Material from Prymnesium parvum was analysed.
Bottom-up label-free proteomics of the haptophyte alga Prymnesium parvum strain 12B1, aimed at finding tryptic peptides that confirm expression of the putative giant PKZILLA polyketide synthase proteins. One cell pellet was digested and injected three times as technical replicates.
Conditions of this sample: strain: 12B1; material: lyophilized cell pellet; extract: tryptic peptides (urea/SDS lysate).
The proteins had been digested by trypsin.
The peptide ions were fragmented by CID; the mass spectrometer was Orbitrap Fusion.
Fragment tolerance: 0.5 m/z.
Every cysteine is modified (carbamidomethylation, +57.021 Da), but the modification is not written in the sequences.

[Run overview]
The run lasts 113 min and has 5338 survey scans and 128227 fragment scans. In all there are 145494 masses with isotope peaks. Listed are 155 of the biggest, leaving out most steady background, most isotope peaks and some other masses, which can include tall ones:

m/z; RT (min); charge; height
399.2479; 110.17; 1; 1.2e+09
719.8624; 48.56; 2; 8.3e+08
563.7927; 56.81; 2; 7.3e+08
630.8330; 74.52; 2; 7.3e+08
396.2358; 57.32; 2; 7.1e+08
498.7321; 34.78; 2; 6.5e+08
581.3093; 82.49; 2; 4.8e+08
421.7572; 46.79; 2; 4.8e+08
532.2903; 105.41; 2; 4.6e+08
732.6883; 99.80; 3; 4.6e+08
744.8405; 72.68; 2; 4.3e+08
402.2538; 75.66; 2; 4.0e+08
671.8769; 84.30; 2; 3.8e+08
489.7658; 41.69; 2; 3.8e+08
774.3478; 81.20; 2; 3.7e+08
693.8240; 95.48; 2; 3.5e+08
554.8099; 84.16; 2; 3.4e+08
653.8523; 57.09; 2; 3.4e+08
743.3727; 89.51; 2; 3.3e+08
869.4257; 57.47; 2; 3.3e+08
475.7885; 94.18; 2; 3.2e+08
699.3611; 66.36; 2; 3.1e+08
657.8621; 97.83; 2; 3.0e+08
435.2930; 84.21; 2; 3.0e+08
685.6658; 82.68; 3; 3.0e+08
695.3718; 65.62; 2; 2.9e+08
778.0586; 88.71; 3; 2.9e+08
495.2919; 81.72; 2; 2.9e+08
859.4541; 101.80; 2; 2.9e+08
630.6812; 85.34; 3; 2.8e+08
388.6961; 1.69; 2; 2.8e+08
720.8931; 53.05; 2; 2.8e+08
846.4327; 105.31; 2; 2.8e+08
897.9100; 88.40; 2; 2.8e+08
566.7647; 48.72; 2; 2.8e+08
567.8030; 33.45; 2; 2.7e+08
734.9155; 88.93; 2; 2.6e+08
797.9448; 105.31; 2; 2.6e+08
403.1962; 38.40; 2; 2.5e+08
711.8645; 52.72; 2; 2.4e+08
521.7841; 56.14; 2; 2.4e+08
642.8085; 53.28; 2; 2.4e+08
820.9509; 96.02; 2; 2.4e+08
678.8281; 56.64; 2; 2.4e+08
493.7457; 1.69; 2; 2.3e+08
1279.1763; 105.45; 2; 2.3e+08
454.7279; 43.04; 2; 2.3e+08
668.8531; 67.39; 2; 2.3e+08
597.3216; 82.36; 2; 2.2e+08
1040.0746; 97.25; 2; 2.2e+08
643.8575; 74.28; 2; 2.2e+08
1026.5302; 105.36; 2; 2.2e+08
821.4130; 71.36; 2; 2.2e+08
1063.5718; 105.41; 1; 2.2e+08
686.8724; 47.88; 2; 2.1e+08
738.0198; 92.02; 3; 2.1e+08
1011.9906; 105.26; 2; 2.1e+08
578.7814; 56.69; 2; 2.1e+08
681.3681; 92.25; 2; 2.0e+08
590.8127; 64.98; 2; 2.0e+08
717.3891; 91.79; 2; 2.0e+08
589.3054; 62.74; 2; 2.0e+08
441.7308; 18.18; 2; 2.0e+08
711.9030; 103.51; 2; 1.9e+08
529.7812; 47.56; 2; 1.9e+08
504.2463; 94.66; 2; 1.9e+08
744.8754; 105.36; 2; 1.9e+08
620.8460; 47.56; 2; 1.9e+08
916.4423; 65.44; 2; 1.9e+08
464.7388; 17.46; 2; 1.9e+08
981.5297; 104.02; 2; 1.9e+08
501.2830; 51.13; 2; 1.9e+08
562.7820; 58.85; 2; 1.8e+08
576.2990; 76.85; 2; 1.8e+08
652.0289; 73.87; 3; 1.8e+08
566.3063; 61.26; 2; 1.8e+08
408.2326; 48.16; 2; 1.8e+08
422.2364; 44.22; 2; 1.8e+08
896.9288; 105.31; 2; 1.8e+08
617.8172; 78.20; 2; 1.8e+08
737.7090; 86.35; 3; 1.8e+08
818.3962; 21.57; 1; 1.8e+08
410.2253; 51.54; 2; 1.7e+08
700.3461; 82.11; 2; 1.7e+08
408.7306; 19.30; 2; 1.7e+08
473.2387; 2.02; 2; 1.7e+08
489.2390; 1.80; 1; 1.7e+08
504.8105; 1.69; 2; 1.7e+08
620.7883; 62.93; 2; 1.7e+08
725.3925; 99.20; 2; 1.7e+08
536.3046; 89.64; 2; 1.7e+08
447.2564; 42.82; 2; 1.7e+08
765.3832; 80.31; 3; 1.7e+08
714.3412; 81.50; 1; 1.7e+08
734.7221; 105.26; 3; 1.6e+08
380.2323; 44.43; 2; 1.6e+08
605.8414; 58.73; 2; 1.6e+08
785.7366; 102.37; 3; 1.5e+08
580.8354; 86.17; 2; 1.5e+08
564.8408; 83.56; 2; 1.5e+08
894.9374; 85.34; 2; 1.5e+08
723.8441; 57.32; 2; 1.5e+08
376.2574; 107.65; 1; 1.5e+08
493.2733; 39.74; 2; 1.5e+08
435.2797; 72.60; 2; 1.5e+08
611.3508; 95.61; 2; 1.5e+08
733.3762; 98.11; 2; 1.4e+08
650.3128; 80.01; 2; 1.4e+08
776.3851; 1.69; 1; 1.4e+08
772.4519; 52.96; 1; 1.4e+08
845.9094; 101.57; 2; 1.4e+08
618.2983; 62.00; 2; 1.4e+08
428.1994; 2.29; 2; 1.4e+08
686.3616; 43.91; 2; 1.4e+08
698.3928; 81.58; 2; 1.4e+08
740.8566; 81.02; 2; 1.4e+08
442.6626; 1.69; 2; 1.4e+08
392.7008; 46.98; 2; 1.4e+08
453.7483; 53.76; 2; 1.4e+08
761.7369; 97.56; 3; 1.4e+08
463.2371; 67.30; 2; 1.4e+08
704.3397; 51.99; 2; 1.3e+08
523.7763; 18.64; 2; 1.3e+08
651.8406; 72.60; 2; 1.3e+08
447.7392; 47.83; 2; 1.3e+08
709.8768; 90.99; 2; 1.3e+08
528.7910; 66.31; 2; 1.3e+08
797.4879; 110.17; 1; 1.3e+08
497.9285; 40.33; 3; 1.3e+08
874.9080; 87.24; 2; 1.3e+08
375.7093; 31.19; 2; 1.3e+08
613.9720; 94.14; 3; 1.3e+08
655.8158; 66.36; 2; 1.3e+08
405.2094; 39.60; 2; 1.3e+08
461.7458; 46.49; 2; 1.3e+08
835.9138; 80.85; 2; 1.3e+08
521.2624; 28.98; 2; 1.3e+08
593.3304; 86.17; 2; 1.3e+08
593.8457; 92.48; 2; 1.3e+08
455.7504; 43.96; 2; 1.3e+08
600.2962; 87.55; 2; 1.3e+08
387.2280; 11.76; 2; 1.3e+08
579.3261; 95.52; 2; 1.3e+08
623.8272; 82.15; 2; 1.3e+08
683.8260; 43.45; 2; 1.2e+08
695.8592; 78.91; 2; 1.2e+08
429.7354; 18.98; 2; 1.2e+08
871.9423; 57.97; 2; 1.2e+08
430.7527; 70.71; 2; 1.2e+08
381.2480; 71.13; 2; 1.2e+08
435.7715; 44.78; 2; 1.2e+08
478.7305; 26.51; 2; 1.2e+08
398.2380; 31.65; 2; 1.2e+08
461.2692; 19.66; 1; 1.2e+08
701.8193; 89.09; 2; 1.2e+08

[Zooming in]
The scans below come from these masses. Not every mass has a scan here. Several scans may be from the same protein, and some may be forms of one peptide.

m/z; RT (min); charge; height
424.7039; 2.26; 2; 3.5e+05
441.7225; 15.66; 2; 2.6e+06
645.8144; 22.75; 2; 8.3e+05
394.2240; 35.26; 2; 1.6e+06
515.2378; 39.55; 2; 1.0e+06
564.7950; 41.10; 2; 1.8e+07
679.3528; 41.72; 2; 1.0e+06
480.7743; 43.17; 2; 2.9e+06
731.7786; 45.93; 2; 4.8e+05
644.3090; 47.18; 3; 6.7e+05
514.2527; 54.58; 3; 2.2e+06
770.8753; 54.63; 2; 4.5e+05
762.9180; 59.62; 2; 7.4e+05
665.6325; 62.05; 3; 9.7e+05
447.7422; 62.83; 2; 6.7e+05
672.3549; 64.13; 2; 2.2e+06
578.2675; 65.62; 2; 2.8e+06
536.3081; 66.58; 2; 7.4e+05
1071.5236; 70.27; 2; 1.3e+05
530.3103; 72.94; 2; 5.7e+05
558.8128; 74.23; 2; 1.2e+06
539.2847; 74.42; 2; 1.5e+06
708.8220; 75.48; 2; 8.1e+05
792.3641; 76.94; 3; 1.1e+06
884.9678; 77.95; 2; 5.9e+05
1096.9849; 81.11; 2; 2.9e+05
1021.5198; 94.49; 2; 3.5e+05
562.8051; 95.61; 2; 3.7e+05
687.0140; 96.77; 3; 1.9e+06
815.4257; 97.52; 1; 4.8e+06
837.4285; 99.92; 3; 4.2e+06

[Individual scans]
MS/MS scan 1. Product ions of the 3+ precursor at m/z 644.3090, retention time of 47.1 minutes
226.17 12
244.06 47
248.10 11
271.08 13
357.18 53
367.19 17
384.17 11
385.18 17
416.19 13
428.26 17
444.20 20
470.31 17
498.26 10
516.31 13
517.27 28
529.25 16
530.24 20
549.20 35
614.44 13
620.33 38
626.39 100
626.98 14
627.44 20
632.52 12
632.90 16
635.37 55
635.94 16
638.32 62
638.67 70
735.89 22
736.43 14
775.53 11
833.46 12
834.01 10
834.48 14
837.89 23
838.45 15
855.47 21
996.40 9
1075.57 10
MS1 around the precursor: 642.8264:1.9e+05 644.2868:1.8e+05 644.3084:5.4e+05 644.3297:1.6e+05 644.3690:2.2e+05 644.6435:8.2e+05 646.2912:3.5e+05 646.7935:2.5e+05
Interpretation: QQGFGRPTPQDVAGDETK, strong
Fragment ions:
248.10 → y2
549.20 → y5
620.33 → y6
834.48 → y8
530.24 → y10²⁺
735.89 → y14²⁺
837.89 → y16²⁺
444.20 → b4-NH3
855.47 → b8-NH3
833.46 → b16-H2O²⁺
638.67 → prec-H2O³⁺

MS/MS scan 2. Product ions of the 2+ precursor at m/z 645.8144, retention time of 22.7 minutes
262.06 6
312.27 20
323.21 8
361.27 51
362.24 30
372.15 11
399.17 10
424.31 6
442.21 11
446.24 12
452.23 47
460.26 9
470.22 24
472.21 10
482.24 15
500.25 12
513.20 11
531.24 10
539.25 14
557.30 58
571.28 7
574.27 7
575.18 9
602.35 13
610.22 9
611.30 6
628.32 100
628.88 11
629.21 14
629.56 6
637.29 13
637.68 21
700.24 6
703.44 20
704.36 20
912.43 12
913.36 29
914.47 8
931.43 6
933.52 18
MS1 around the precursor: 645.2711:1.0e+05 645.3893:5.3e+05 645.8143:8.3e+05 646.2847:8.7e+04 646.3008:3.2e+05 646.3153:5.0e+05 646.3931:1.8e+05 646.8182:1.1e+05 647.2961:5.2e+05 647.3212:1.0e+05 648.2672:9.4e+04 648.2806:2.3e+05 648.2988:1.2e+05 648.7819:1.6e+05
Interpretation: ETQTQENVSVR, very strong
Fragment ions:
361.27 → y3
574.27 → y5
703.44 → y6
557.30 → y5-NH3
571.28 → b5-NH3
700.24 → b6-NH3
912.43 → b8-H2O
913.36 → b8-NH3
442.21 → b4-H2O or y4-H2O
460.26 → y4 or b4
914.47 → b8-NH3 isotope

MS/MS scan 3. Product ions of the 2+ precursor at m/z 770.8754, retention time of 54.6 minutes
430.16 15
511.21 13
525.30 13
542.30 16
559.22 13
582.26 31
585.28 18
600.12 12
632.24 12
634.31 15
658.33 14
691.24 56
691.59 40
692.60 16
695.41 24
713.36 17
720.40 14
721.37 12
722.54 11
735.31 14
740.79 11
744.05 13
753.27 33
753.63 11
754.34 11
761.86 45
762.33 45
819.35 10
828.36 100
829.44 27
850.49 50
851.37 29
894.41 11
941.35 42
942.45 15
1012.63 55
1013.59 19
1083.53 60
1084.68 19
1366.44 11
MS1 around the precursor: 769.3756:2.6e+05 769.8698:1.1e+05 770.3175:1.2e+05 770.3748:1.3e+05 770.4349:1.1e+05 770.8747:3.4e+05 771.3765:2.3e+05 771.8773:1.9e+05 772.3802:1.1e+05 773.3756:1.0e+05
Interpretation: TADAVAALHGGECLR, very strong
Fragment ions:
634.31 → y5
691.24 → y6
828.36 → y7
941.35 → y8
1012.63 → y9
1083.53 → y10
542.30 → y10²⁺
720.40 → y14²⁺
600.12 → b7
713.36 → b8
850.49 → b9
1366.44 → b14
559.22 → y4-H2O
511.21 → b6-H2O
582.26 → b7-H2O
695.41 → b8-H2O
430.16 → a5 or y3-H2O
761.86 → prec-H2O²⁺
829.44 → y7 isotope
851.37 → b9 isotope
942.45 → y8 isotope
1013.59 → y9 isotope
1084.68 → y10 isotope

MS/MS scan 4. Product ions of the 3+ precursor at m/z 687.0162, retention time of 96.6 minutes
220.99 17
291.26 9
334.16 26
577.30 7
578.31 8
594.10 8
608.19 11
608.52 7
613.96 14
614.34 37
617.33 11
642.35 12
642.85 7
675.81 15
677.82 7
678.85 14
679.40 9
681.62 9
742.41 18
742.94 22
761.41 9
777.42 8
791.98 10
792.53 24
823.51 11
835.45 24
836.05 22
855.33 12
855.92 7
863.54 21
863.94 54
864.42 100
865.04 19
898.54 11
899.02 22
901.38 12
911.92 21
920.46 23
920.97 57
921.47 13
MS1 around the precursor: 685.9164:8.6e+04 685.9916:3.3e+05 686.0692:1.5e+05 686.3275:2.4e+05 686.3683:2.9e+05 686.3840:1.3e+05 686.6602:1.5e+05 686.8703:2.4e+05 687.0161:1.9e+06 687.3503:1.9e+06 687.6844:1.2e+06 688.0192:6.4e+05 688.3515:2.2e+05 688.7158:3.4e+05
Interpretation: GYLGSVEAGAAHDATAIIASGK, strong
Fragment ions:
291.26 → y3
578.31 → y12²⁺
677.82 → y15²⁺
863.54 → y19²⁺
920.46 → y20²⁺
220.99 → b2
334.16 → b3
577.30 → b6
777.42 → b8

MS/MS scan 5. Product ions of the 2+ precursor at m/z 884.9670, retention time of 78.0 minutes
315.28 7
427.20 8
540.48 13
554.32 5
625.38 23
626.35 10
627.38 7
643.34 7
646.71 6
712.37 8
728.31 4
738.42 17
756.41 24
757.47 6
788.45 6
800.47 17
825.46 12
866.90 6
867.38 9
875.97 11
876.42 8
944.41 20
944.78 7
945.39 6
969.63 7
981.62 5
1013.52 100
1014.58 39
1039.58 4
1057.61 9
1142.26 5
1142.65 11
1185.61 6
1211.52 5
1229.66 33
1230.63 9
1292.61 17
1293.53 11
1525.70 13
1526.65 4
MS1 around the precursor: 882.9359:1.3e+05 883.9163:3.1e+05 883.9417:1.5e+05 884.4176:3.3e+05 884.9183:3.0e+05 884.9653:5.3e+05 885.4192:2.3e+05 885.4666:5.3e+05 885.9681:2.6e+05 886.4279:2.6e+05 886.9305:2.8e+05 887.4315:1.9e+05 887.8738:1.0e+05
Interpretation: LIEAISEPGAGDTSLAPK, strong
Fragment ions:
315.28 → y3
788.45 → y8
1013.52 → y11
1142.65 → y12
1229.66 → y13
427.20 → b4
540.48 → b5
756.41 → b7
981.62 → b10
1525.70 → b16
1211.52 → y13-H2O
738.42 → b7-H2O
728.31 → a7
825.46 → a8
875.97 → prec-H2O²⁺
757.47 → b7 isotope
1014.58 → y11 isotope
1230.63 → y13 isotope
1526.65 → b16 isotope

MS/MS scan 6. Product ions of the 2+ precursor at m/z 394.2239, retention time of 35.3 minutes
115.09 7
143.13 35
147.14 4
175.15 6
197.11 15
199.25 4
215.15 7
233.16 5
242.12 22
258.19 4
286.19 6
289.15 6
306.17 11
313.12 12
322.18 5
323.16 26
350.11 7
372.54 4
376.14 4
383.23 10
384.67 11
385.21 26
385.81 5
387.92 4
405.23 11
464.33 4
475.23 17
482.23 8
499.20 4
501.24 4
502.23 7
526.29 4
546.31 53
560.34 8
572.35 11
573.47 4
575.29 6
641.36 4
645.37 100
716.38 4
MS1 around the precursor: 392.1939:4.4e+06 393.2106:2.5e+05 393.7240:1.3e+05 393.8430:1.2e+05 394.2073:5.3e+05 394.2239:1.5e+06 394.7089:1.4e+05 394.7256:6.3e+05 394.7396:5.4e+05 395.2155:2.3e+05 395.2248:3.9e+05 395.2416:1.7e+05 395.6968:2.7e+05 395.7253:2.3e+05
Interpretation: AAVAWAAK, very strong
Fragment ions:
147.14 → y1
289.15 → y3
475.23 → y4
546.31 → y5
645.37 → y6
323.16 → y6²⁺
716.38 → y7
143.13 → b2
242.12 → b3
313.12 → b4
499.20 → b5
641.36 → b7
115.09 → a2
385.21 → prec-H2O²⁺

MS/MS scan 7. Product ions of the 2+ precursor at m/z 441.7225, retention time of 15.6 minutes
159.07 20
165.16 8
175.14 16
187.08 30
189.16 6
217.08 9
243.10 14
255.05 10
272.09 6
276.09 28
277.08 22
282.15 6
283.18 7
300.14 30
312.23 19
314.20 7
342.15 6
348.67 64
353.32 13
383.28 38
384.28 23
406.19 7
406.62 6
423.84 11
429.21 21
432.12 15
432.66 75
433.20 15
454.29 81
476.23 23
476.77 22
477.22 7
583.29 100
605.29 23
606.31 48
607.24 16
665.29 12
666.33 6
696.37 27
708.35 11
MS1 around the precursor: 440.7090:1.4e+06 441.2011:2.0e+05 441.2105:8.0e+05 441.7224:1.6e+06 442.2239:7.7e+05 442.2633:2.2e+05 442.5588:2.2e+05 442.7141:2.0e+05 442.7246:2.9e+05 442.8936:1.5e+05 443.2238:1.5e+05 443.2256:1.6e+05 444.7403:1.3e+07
Interpretation: DALEAAHR, very strong
Fragment ions:
175.14 → y1
312.23 → y2
383.28 → y3
454.29 → y4
583.29 → y5
696.37 → y6
348.67 → y6²⁺
187.08 → b2
300.14 → b3
429.21 → b4
708.35 → b7
282.15 → b3-H2O
159.07 → a2
272.09 → a3
432.66 → prec-H2O²⁺

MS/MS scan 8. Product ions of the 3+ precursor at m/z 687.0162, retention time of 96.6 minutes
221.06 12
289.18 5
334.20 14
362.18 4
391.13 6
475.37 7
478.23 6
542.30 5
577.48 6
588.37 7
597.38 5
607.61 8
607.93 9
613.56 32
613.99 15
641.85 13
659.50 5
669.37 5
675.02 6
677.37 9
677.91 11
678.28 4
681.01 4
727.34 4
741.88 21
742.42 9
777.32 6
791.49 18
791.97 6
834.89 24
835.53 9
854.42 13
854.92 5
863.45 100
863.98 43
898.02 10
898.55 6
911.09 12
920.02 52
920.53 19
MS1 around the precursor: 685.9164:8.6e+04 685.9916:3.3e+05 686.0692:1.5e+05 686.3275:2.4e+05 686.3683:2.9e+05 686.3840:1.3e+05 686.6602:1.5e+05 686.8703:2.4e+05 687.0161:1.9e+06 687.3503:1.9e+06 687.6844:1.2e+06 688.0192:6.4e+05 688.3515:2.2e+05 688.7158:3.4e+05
Same precursor as scan 4 and at about the same time. The peaks in common include that scan's b2, b3, b6, b8, y15²⁺, y19²⁺ and y20²⁺.
Interpretation: GYLGSVEAGAAHDATAIIASGK, very strong
Fragment ions:
362.18 → y4
475.37 → y5
588.37 → y6
659.50 → y7
542.30 → y11²⁺
613.56 → y13²⁺
641.85 → y14²⁺
677.37 → y15²⁺
741.88 → y16²⁺
791.49 → y17²⁺
834.89 → y18²⁺
863.45 → y19²⁺
920.02 → y20²⁺
221.06 → b2
334.20 → b3
391.13 → b4
478.23 → b5
577.48 → b6
777.32 → b8
854.42 → y19-H2O²⁺
911.09 → y20-H2O²⁺
727.34 → b16-H2O²⁺

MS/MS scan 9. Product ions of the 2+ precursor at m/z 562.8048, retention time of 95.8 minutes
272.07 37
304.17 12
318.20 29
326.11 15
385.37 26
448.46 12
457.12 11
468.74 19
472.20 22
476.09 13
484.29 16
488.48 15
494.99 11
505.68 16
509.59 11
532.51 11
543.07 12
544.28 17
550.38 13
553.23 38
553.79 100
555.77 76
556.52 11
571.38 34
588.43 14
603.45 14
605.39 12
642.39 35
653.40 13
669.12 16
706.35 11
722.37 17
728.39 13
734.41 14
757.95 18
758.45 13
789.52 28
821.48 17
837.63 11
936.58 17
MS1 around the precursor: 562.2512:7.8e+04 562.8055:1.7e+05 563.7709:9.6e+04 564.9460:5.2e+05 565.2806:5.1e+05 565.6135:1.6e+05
Interpretation: TSFFASVLPR, very strong
Fragment ions:
272.07 → y2
385.37 → y3
484.29 → y4
571.38 → y5
642.39 → y6
789.52 → y7
936.58 → y8
468.74 → y8²⁺
318.20 → b3-H2O
722.37 → b7-H2O
553.79 → prec-H2O²⁺

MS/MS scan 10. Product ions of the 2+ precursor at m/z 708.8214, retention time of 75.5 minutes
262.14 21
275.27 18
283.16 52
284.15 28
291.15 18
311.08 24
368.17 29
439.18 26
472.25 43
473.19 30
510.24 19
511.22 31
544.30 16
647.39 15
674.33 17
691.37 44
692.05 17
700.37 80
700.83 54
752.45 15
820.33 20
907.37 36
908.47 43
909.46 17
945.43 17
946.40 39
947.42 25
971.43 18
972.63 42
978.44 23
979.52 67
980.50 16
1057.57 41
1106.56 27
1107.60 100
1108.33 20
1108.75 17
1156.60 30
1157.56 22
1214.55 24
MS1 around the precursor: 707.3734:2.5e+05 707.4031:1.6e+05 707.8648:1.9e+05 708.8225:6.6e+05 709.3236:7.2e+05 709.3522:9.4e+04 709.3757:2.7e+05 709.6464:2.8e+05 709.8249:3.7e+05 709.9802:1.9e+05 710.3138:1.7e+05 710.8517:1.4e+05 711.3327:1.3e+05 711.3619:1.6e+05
Interpretation: FYGAASDADMLAGK, strong
Fragment ions:
275.27 → y3
820.33 → y8
907.37 → y9
978.44 → y10
1106.56 → y12
311.08 → b2
368.17 → b3
439.18 → b4
510.24 → b5
283.16 → a2

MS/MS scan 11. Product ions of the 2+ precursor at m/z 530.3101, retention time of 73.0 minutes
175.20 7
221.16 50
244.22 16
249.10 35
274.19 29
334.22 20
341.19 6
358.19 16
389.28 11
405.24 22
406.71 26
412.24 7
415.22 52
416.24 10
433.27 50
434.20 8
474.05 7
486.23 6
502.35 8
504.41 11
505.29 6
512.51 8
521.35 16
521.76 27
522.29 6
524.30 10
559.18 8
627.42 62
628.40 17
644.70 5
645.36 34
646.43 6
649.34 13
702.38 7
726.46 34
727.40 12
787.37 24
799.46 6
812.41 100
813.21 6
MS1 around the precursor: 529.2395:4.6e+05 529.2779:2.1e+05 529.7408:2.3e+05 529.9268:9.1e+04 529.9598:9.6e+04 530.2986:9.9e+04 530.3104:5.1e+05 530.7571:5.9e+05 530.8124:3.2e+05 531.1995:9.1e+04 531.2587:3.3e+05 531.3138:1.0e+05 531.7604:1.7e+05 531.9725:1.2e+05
Interpretation: YGLVVLGNPK, very strong
Fragment ions:
244.22 → y2
358.19 → y3
415.22 → y4
627.42 → y6
726.46 → y7
221.16 → b2
334.22 → b3
433.27 → b4
645.36 → b6
702.38 → b7
341.19 → y3-NH3
799.46 → b8-NH3
405.24 → a4
521.35 → prec-H2O²⁺
416.24 → y4 isotope
434.20 → b4 isotope
628.40 → y6 isotope
646.43 → b6 isotope
727.40 → y7 isotope

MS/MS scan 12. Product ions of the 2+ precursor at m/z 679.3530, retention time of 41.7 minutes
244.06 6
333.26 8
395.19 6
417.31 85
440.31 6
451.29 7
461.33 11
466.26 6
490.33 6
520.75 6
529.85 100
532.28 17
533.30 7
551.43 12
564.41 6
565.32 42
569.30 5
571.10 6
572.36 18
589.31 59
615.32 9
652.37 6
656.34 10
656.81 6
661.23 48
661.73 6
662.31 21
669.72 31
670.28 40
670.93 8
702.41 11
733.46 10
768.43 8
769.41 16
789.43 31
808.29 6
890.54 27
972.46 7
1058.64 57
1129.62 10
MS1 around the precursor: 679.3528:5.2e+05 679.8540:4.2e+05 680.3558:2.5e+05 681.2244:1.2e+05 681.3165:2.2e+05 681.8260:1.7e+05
Interpretation: EVAPATSIGAQTGR, very strong
Fragment ions:
333.26 → y3
461.33 → y4
532.28 → y5
589.31 → y6
702.41 → y7
789.43 → y8
395.19 → y8²⁺
890.54 → y9
1058.64 → y11
529.85 → y11²⁺
1129.62 → y12
565.32 → y12²⁺
615.32 → y13²⁺
569.30 → b6
656.34 → b7
769.41 → b8
572.36 → y6-NH3
520.75 → y11-H2O²⁺
451.29 → b5-NH3
551.43 → b6-H2O
808.29 → b9-H2O
440.31 → a5
670.28 → prec-H2O²⁺
533.30 → y5 isotope

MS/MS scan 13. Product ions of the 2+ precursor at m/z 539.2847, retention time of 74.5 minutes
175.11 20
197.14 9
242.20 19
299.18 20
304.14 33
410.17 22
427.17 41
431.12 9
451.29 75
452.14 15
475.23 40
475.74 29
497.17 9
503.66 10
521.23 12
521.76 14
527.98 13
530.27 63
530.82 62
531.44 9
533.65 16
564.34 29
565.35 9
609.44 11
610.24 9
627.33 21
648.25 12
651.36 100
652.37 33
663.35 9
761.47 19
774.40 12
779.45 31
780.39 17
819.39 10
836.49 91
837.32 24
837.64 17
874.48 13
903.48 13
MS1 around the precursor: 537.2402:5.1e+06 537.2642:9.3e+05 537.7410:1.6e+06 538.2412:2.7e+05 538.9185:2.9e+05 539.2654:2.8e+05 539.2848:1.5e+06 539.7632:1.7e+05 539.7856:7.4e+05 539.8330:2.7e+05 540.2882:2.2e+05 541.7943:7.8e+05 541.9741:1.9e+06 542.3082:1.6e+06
Interpretation: AGLGQSLFER, very strong
Fragment ions:
175.11 → y1
304.14 → y2
451.29 → y3
564.34 → y4
651.36 → y5
779.45 → y6
836.49 → y7
475.23 → y8²⁺
242.20 → b3
299.18 → b4
427.17 → b5
627.33 → b7
774.40 → b8
903.48 → b9
819.39 → y7-NH3
410.17 → b5-NH3
497.17 → b6-NH3
609.44 → b7-H2O
530.27 → prec-H2O²⁺
452.14 → y3 isotope
565.35 → y4 isotope
652.37 → y5 isotope
780.39 → y6 isotope
837.32 → y7 isotope

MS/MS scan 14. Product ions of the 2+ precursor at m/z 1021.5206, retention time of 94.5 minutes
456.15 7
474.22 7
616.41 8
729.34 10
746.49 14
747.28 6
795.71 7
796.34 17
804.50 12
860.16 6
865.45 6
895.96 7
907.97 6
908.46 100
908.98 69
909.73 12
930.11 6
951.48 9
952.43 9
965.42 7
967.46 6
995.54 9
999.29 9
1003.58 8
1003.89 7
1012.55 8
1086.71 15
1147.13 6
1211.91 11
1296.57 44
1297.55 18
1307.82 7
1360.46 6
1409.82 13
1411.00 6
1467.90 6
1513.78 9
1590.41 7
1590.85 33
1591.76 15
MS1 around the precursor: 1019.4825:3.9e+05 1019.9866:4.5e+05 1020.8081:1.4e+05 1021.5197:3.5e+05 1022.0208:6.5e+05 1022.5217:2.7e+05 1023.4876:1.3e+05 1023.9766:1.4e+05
Interpretation: LLPQPGEATLAFNDGEELK, very strong
Fragment ions:
804.50 → y7
951.48 → y8
1307.82 → y12
1590.85 → y15
796.34 → y15²⁺
860.16 → y16²⁺
908.46 → y17²⁺
1467.90 → b14
1003.58 → b10-NH3
1012.55 → prec-H2O²⁺
1591.76 → y15 isotope

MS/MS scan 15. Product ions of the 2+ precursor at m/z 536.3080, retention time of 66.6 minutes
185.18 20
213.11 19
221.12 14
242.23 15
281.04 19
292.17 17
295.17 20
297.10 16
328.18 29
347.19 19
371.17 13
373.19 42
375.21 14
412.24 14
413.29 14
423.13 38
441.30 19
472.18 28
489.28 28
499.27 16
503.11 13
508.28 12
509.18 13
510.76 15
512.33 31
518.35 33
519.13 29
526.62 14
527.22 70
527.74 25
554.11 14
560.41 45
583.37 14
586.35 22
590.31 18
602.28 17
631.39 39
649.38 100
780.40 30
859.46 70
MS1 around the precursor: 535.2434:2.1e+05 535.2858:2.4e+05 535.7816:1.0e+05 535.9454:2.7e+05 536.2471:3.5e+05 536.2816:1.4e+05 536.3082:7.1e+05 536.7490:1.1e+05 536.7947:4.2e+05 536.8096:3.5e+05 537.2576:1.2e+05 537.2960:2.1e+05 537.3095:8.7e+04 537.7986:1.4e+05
Interpretation: LVDLAANSLR, very strong
Fragment ions:
375.21 → y3
489.28 → y4
560.41 → y5
631.39 → y6
373.19 → y7²⁺
859.46 → y8
213.11 → b2
328.18 → b3
441.30 → b4
512.33 → b5
583.37 → b6
185.18 → a2
527.22 → prec-H2O²⁺

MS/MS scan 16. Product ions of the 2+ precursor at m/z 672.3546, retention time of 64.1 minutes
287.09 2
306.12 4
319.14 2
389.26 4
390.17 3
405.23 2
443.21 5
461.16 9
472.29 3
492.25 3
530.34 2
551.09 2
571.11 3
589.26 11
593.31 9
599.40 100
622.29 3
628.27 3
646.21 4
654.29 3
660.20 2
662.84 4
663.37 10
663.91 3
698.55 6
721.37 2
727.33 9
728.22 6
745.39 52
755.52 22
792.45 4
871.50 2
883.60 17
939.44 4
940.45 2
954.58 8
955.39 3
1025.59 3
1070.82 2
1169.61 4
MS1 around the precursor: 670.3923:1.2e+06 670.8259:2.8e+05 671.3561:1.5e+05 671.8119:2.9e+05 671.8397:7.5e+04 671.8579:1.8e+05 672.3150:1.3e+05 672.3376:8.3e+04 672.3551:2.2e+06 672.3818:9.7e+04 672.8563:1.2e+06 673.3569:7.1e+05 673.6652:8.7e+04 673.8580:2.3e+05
Interpretation: SACAAQGVPLTLR, very strong
Fragment ions:
389.26 → y3
599.40 → y5
698.55 → y6
755.52 → y7
883.60 → y8
954.58 → y9
1025.59 → y10
593.31 → y11²⁺
319.14 → b3
390.17 → b4
461.16 → b5
589.26 → b6
646.21 → b7
745.39 → b8
1169.61 → b12
443.21 → b5-H2O
628.27 → b7-H2O
727.33 → b8-H2O
663.37 → prec-H2O²⁺

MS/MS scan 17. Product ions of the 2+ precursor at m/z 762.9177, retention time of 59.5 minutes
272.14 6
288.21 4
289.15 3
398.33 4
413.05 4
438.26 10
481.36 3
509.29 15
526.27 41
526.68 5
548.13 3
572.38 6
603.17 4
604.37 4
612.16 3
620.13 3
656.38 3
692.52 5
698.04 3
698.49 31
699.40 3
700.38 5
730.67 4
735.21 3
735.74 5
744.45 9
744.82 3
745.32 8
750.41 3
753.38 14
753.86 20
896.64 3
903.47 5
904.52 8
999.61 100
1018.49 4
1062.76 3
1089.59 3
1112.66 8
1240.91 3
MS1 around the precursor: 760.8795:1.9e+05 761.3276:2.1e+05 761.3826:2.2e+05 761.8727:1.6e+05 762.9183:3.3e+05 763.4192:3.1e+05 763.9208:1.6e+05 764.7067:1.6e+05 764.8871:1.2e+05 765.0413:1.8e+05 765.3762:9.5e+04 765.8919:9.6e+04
Interpretation: AAAAQLPPLSAAQTSK, strong
Fragment ions:
999.61 → y10
1112.66 → y11
1240.91 → y12
656.38 → y13²⁺
526.27 → b6
1062.76 → b12
509.29 → b6-NH3
903.47 → b10-NH3
753.86 → prec-H2O²⁺

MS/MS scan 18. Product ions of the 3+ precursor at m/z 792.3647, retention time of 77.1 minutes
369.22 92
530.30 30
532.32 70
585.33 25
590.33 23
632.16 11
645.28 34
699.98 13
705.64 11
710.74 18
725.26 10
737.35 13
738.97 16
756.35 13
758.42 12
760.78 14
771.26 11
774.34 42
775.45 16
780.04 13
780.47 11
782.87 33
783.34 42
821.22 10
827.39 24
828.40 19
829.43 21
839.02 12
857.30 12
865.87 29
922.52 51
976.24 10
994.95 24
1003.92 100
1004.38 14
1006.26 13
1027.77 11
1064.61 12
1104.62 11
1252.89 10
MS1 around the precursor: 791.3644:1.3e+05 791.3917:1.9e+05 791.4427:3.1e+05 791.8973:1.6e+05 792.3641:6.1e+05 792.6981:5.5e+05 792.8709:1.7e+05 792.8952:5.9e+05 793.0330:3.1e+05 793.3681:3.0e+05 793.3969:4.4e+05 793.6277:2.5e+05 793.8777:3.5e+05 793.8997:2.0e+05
Interpretation: SVADHQNYGDESGADALLYPPR, weak
Fragment ions:
369.22 → y3
532.32 → y4
645.28 → y5
758.42 → y6
829.43 → y7
865.87 → b17²⁺
922.52 → b18²⁺
1003.92 → b19²⁺
994.95 → b19-H2O²⁺

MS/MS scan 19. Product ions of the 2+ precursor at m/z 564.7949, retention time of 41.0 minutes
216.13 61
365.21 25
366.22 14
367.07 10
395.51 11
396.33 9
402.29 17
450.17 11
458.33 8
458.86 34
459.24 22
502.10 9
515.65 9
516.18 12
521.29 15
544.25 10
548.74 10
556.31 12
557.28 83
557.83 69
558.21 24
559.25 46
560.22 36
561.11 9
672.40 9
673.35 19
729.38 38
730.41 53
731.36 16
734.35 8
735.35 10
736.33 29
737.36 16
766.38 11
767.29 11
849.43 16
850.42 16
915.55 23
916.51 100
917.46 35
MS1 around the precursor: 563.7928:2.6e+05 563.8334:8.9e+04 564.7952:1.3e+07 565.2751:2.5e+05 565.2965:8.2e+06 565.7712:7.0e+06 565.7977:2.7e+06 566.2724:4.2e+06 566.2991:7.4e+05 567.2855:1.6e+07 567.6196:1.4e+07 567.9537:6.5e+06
Interpretation: unassigned

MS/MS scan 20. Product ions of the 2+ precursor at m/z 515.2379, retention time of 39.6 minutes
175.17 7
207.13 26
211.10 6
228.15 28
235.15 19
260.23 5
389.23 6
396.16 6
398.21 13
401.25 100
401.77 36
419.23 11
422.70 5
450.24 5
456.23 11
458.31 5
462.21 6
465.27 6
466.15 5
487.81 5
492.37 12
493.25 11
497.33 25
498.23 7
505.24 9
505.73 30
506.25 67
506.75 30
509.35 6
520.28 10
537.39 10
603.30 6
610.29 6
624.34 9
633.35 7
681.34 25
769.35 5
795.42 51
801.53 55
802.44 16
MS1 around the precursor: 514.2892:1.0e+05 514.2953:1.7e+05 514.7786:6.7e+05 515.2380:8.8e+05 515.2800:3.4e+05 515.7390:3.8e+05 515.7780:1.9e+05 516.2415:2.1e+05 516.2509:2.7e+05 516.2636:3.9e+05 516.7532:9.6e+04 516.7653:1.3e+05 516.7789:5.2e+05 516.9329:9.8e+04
Interpretation: SFNGSSFQR, very strong
Fragment ions:
175.17 → y1
450.24 → y3
537.39 → y4
624.34 → y5
681.34 → y6
795.42 → y7
398.21 → y7²⁺
235.15 → b2
493.25 → b5
520.28 → y4-NH3
260.23 → y4-H2O²⁺
389.23 → b4-NH3
207.13 → a2
465.27 → a5
506.25 → prec-H2O²⁺

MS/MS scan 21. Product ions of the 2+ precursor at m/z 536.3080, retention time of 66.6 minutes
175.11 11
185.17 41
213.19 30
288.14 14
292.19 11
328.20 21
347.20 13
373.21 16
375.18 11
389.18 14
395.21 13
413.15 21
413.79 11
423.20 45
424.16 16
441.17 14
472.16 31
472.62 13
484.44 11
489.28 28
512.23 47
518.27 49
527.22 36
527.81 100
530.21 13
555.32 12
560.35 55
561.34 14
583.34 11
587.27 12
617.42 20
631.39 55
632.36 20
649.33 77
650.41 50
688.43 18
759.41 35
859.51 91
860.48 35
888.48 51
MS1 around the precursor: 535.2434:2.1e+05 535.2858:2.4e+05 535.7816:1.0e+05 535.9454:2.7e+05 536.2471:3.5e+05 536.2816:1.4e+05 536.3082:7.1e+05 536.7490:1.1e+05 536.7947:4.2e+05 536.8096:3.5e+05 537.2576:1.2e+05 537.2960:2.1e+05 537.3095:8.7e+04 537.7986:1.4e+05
Same precursor as scan 15 and at about the same time. Shared peaks include scan 15's b5, b6, y3, y4, y5, y6, y7²⁺ and y8.
Interpretation: LVDLAANSLR, very strong
Fragment ions:
175.11 → y1
288.14 → y2
375.18 → y3
489.28 → y4
560.35 → y5
631.39 → y6
373.21 → y7²⁺
859.51 → y8
213.19 → b2
328.20 → b3
441.17 → b4
512.23 → b5
583.34 → b6
423.20 → b4-H2O
185.17 → a2
555.32 → a6
527.22 → prec-H2O²⁺
424.16 → b4-H2O isotope
561.34 → y5 isotope
632.36 → y6 isotope
860.48 → y8 isotope

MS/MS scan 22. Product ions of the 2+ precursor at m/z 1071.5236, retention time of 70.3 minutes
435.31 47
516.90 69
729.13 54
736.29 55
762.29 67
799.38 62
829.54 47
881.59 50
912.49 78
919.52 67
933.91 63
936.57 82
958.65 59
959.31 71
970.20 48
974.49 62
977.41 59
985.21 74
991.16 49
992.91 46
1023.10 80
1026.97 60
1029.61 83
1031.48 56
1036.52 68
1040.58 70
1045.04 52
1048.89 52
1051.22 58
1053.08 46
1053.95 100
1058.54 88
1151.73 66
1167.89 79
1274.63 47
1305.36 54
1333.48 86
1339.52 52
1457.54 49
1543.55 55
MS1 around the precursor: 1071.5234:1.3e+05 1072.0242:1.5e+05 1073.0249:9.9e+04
Interpretation: none found

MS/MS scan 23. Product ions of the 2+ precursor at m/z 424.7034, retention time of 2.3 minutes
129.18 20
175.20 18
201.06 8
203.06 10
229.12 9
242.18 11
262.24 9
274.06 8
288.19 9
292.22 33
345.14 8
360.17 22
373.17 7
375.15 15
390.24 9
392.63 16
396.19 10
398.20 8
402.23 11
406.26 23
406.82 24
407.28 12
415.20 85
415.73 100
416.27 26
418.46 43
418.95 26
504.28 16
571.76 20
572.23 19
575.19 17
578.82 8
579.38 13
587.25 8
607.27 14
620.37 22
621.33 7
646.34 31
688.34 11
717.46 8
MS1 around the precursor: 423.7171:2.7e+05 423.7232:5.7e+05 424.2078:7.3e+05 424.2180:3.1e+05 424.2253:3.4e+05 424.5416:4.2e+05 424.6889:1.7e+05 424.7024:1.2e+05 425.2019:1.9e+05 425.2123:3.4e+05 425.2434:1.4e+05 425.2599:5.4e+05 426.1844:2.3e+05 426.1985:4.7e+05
Interpretation: MAAANGASR, very strong
Fragment ions:
262.24 → y2
390.24 → y4
504.28 → y5
575.19 → y6
288.19 → y6²⁺
646.34 → y7
717.46 → y8
203.06 → b2
274.06 → b3
345.14 → b4
587.25 → b7
373.17 → y4-NH3
175.20 → y1 or a2
415.73 → prec-H2O²⁺

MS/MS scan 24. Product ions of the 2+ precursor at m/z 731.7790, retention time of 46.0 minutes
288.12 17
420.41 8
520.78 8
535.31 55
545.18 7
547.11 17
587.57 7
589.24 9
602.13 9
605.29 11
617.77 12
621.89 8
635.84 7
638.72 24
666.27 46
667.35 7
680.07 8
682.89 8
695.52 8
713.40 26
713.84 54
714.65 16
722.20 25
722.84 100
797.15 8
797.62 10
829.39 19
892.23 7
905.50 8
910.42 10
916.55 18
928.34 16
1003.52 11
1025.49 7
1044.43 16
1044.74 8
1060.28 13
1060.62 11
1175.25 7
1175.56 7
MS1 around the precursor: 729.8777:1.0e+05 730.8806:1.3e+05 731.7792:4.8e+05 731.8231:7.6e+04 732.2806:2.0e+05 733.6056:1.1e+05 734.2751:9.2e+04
Interpretation: unknown

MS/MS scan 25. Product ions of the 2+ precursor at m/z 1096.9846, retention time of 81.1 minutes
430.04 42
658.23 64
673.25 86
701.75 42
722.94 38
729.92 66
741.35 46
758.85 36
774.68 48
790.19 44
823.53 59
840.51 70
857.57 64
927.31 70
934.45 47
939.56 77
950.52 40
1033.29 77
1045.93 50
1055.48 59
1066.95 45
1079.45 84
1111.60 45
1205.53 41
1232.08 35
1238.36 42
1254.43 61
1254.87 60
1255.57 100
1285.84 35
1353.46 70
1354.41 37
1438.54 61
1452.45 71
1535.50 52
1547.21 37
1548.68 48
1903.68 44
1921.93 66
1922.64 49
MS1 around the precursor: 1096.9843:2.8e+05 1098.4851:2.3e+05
Interpretation: EILQAADVVCCTCSAAGDPR, strong
Fragment ions:
673.25 → y7
934.45 → y9
1254.43 → y11
1353.46 → y12
1452.45 → y13
741.35 → b7
840.51 → b8
939.56 → b9
1921.93 → b18
1354.41 → y12 isotope

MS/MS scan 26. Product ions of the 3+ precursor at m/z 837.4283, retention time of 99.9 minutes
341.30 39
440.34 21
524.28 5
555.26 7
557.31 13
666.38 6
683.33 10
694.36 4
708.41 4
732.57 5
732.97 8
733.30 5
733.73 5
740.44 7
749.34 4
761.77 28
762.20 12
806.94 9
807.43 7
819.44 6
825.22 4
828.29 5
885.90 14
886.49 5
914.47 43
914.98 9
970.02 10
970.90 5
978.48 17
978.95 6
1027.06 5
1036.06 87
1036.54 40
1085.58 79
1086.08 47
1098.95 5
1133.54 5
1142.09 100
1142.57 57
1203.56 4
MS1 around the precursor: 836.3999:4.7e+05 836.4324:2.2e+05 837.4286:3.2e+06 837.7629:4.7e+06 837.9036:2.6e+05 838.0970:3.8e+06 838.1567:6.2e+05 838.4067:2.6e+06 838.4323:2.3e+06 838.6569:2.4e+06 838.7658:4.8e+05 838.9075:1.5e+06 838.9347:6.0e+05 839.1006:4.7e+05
Interpretation: NILVDQGSADNFLSTQLHPEALK, very strong
Fragment ions:
557.31 → y5
807.43 → y7
1036.54 → y9
749.34 → y13²⁺
806.94 → y14²⁺
885.90 → y16²⁺
914.47 → y17²⁺
978.48 → y18²⁺
1036.06 → y19²⁺
1085.58 → y20²⁺
1142.09 → y21²⁺
761.77 → y21³⁺
341.30 → b3
440.34 → b4
555.26 → b5
683.33 → b6
1027.06 → y19-H2O²⁺
666.38 → b6-NH3

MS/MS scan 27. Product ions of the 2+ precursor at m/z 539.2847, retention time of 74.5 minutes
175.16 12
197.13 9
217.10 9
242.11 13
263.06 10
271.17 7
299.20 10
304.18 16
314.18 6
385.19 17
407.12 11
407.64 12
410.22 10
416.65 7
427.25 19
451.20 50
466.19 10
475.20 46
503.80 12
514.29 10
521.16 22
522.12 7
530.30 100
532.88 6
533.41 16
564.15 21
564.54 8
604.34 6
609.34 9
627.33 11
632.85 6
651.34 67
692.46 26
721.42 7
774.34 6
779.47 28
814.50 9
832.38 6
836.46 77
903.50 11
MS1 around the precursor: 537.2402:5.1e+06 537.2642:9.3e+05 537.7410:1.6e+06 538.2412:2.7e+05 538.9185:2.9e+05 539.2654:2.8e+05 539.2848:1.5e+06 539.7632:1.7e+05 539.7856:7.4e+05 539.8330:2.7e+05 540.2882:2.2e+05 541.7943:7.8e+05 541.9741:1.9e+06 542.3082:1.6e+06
The same precursor as scan 13 and at about the same time. Recurring here: that scan's b9, y1, y2, y3, y5, y6, y7 and y8²⁺.
Interpretation: AGLGQSLFER, very strong
Fragment ions:
175.16 → y1
304.18 → y2
451.20 → y3
651.34 → y5
779.47 → y6
836.46 → y7
475.20 → y8²⁺
503.80 → y9²⁺
242.11 → b3
299.20 → b4
427.25 → b5
514.29 → b6
627.33 → b7
774.34 → b8
903.50 → b9
410.22 → b5-NH3
609.34 → b7-H2O
271.17 → a4
530.30 → prec-H2O²⁺

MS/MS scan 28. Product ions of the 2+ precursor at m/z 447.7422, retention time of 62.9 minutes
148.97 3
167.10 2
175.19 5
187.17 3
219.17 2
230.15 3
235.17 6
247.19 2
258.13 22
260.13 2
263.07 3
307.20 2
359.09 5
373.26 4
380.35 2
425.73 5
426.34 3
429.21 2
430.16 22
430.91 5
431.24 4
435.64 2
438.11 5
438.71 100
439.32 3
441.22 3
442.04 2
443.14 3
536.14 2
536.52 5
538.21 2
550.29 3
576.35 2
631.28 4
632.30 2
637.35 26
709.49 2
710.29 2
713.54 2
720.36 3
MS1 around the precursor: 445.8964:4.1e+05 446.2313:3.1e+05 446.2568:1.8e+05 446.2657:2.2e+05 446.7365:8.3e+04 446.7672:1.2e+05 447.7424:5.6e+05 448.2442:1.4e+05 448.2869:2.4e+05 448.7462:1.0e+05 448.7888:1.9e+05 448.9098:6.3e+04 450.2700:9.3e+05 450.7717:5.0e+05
Interpretation: AWTYVVR, weak
Fragment ions:
175.19 → y1
373.26 → y3
637.35 → y5
258.13 → b2
359.09 → b3
720.36 → b6
230.15 → a2
438.71 → prec-H2O²⁺

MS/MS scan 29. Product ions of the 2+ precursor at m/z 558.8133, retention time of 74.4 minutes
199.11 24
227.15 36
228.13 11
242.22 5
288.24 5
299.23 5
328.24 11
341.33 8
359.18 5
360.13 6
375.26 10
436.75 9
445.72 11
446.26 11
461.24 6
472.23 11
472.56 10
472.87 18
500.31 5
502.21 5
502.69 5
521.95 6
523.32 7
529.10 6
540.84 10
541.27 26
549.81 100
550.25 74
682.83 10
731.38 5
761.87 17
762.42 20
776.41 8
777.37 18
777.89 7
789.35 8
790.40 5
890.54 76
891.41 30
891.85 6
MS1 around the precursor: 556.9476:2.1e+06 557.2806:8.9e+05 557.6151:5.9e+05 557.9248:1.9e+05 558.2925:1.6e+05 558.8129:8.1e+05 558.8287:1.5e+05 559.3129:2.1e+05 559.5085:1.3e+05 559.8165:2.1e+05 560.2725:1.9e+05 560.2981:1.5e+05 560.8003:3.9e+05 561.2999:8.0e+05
Interpretation: LLTGDELSIR, very strong
Fragment ions:
288.24 → y2
375.26 → y3
789.35 → y7
890.54 → y8
445.72 → y8²⁺
502.21 → y9²⁺
227.15 → b2
328.24 → b3
500.31 → b5
436.75 → y8-H2O²⁺
199.11 → a2
549.81 → prec-H2O²⁺
790.40 → y7 isotope
891.41 → y8 isotope

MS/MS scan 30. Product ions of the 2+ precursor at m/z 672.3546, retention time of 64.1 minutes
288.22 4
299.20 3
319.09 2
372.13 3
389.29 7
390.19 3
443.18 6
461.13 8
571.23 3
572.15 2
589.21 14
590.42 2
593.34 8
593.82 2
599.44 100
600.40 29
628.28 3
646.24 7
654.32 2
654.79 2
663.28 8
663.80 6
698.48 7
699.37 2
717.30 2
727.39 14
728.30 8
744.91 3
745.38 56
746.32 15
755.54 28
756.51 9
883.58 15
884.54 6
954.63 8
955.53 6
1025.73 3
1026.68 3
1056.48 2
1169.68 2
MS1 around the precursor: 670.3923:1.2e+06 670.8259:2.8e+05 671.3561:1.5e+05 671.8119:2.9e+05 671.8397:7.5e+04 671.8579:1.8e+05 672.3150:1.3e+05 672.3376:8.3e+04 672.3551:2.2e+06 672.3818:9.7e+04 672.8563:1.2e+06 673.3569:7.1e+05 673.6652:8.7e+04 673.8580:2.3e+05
The same precursor as scan 16 and at about the same time. The peaks in common include that scan's y3, y5, y6, y7, y8, y9, y10 and y11²⁺.
Interpretation: SACAAQGVPLTLR, very strong
Fragment ions:
288.22 → y2
389.29 → y3
599.44 → y5
698.48 → y6
755.54 → y7
883.58 → y8
954.63 → y9
1025.73 → y10
593.34 → y11²⁺
319.09 → b3
390.19 → b4
461.13 → b5
589.21 → b6
646.24 → b7
745.38 → b8
955.53 → b10
1056.48 → b11
1169.68 → b12
372.13 → b4-H2O
443.18 → b5-H2O
571.23 → b6-H2O
628.28 → b7-H2O
727.39 → b8-H2O
717.30 → a8
600.40 → y5 isotope
699.37 → y6 isotope
746.32 → b8 isotope
756.51 → y7 isotope
884.54 → y8 isotope
1026.68 → y10 isotope

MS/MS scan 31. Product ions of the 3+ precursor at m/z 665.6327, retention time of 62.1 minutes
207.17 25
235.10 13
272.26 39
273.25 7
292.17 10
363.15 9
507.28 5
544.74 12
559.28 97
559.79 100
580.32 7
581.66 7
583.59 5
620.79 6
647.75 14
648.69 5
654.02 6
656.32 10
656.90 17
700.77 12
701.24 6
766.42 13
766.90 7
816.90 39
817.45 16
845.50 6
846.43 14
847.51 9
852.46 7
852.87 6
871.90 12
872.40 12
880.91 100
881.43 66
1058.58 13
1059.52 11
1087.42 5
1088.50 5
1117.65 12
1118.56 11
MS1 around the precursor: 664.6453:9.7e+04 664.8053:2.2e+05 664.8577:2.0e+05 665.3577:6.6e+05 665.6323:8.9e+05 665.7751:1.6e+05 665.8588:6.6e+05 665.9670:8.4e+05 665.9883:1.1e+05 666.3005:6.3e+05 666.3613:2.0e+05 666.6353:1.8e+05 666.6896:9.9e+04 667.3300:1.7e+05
Interpretation: SFGATMCINPSEHESTVK, strong
Fragment ions:
507.28 → y9²⁺
620.79 → y11²⁺
700.77 → y12²⁺
766.42 → y13²⁺
816.90 → y14²⁺
852.46 → y15²⁺
880.91 → y16²⁺
235.10 → b2
292.17 → b3
363.15 → b4
871.90 → y16-H2O²⁺
207.17 → a2

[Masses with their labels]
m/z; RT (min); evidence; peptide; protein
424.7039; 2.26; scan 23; MAAANGASR; Upf1 domain-containing protein (A0AB34J050)
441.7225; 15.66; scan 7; DALEAAHR; S-formylglutathione hydrolase (A0AB34JN16)
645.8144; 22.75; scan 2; ETQTQENVSVR; Upf1 domain-containing protein (A0AB34J050)
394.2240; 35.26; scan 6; AAVAWAAK; S-formylglutathione hydrolase (A0AB34JN16)
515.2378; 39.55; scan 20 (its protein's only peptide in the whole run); SFNGSSFQR; Uncharacterized protein (A0AB34JRH1) (rests on one peptide)
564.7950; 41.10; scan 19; unlabelled; -
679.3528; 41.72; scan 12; EVAPATSIGAQTGR; PDZ domain-containing protein (A0AB34IKC4)
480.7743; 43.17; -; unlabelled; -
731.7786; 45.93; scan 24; unlabelled; -
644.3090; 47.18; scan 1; QQGFGRPTPQDVAGDETK; EFHB C-terminal EF-hand domain-containing protein (A0AB34JDV2)
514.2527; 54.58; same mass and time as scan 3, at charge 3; TADAVAALHGGECLR; S-formylglutathione hydrolase (A0AB34JN16)
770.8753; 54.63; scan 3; TADAVAALHGGECLR; S-formylglutathione hydrolase (A0AB34JN16)
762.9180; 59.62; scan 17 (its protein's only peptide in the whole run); AAAAQLPPLSAAQTSK; PCI domain-containing protein (A0AB34JLB8) (rests on one peptide)
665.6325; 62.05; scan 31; SFGATMCINPSEHESTVK; S-formylglutathione hydrolase (A0AB34JN16)
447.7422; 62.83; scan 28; AWTYVVR (uncertain); Glycosyl hydrolase family 32 N-terminal domain-containing protein (A0AB34JBF9), if the peptide is right
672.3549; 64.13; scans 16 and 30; SACAAQGVPLTLR; S-formylglutathione hydrolase (A0AB34JN16)
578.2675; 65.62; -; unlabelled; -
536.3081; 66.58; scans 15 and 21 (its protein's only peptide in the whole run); LVDLAANSLR; WD repeat-containing protein 75 second beta-propeller domain-containing protein (A0AB34K7Y9) (rests on one peptide)
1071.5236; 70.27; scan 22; unlabelled; -
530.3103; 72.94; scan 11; YGLVVLGNPK; Upf1 domain-containing protein (A0AB34J050)
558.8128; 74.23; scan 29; LLTGDELSIR; Upf1 domain-containing protein (A0AB34J050)
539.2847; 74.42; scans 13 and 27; AGLGQSLFER; Upf1 domain-containing protein (A0AB34J050)
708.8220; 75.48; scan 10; FYGAASDADMLAGK; Glycosyl hydrolase family 32 N-terminal domain-containing protein (A0AB34JBF9)
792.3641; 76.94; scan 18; SVADHQNYGDESGADALLYPPR (uncertain); EFHB C-terminal EF-hand domain-containing protein (A0AB34JDV2), if the peptide is right
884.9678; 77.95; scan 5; LIEAISEPGAGDTSLAPK; U-box domain-containing protein (A0AB34K1B0)
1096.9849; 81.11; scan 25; EILQAADVVCCTCSAAGDPR; Upf1 domain-containing protein (A0AB34J050)
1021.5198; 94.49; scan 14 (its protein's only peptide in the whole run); LLPQPGEATLAFNDGEELK; Uncharacterized protein (A0AB34JL73) (rests on one peptide)
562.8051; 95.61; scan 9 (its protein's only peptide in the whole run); TSFFASVLPR; Myosin motor domain-containing protein (A0AB34JZS6) (rests on one peptide)
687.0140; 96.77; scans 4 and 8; GYLGSVEAGAAHDATAIIASGK; S-formylglutathione hydrolase (A0AB34JN16)
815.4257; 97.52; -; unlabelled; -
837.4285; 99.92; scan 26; NILVDQGSADNFLSTQLHPEALK; S-formylglutathione hydrolase (A0AB34JN16)

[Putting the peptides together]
- Scans 2, 11, 13, 23, 25, 27 and 29: 6 peptides of Upf1 domain-containing protein (AB1Y20_004783, A0AB34J050). These scans cover residues 307-317, 341-350, 591-610, 664-673, 854-863 and 911-919 of its 1090 residues.
- Scans 3, 4, 6, 7, 8, 16, 26, 30 and 31: 7 peptides of S-formylglutathione hydrolase (AB1Y20_017580, A0AB34JN16). These scans cover residues 369-376, 597-614, 639-646, 718-732, 930-951 and 960-995 of its 1027 residues.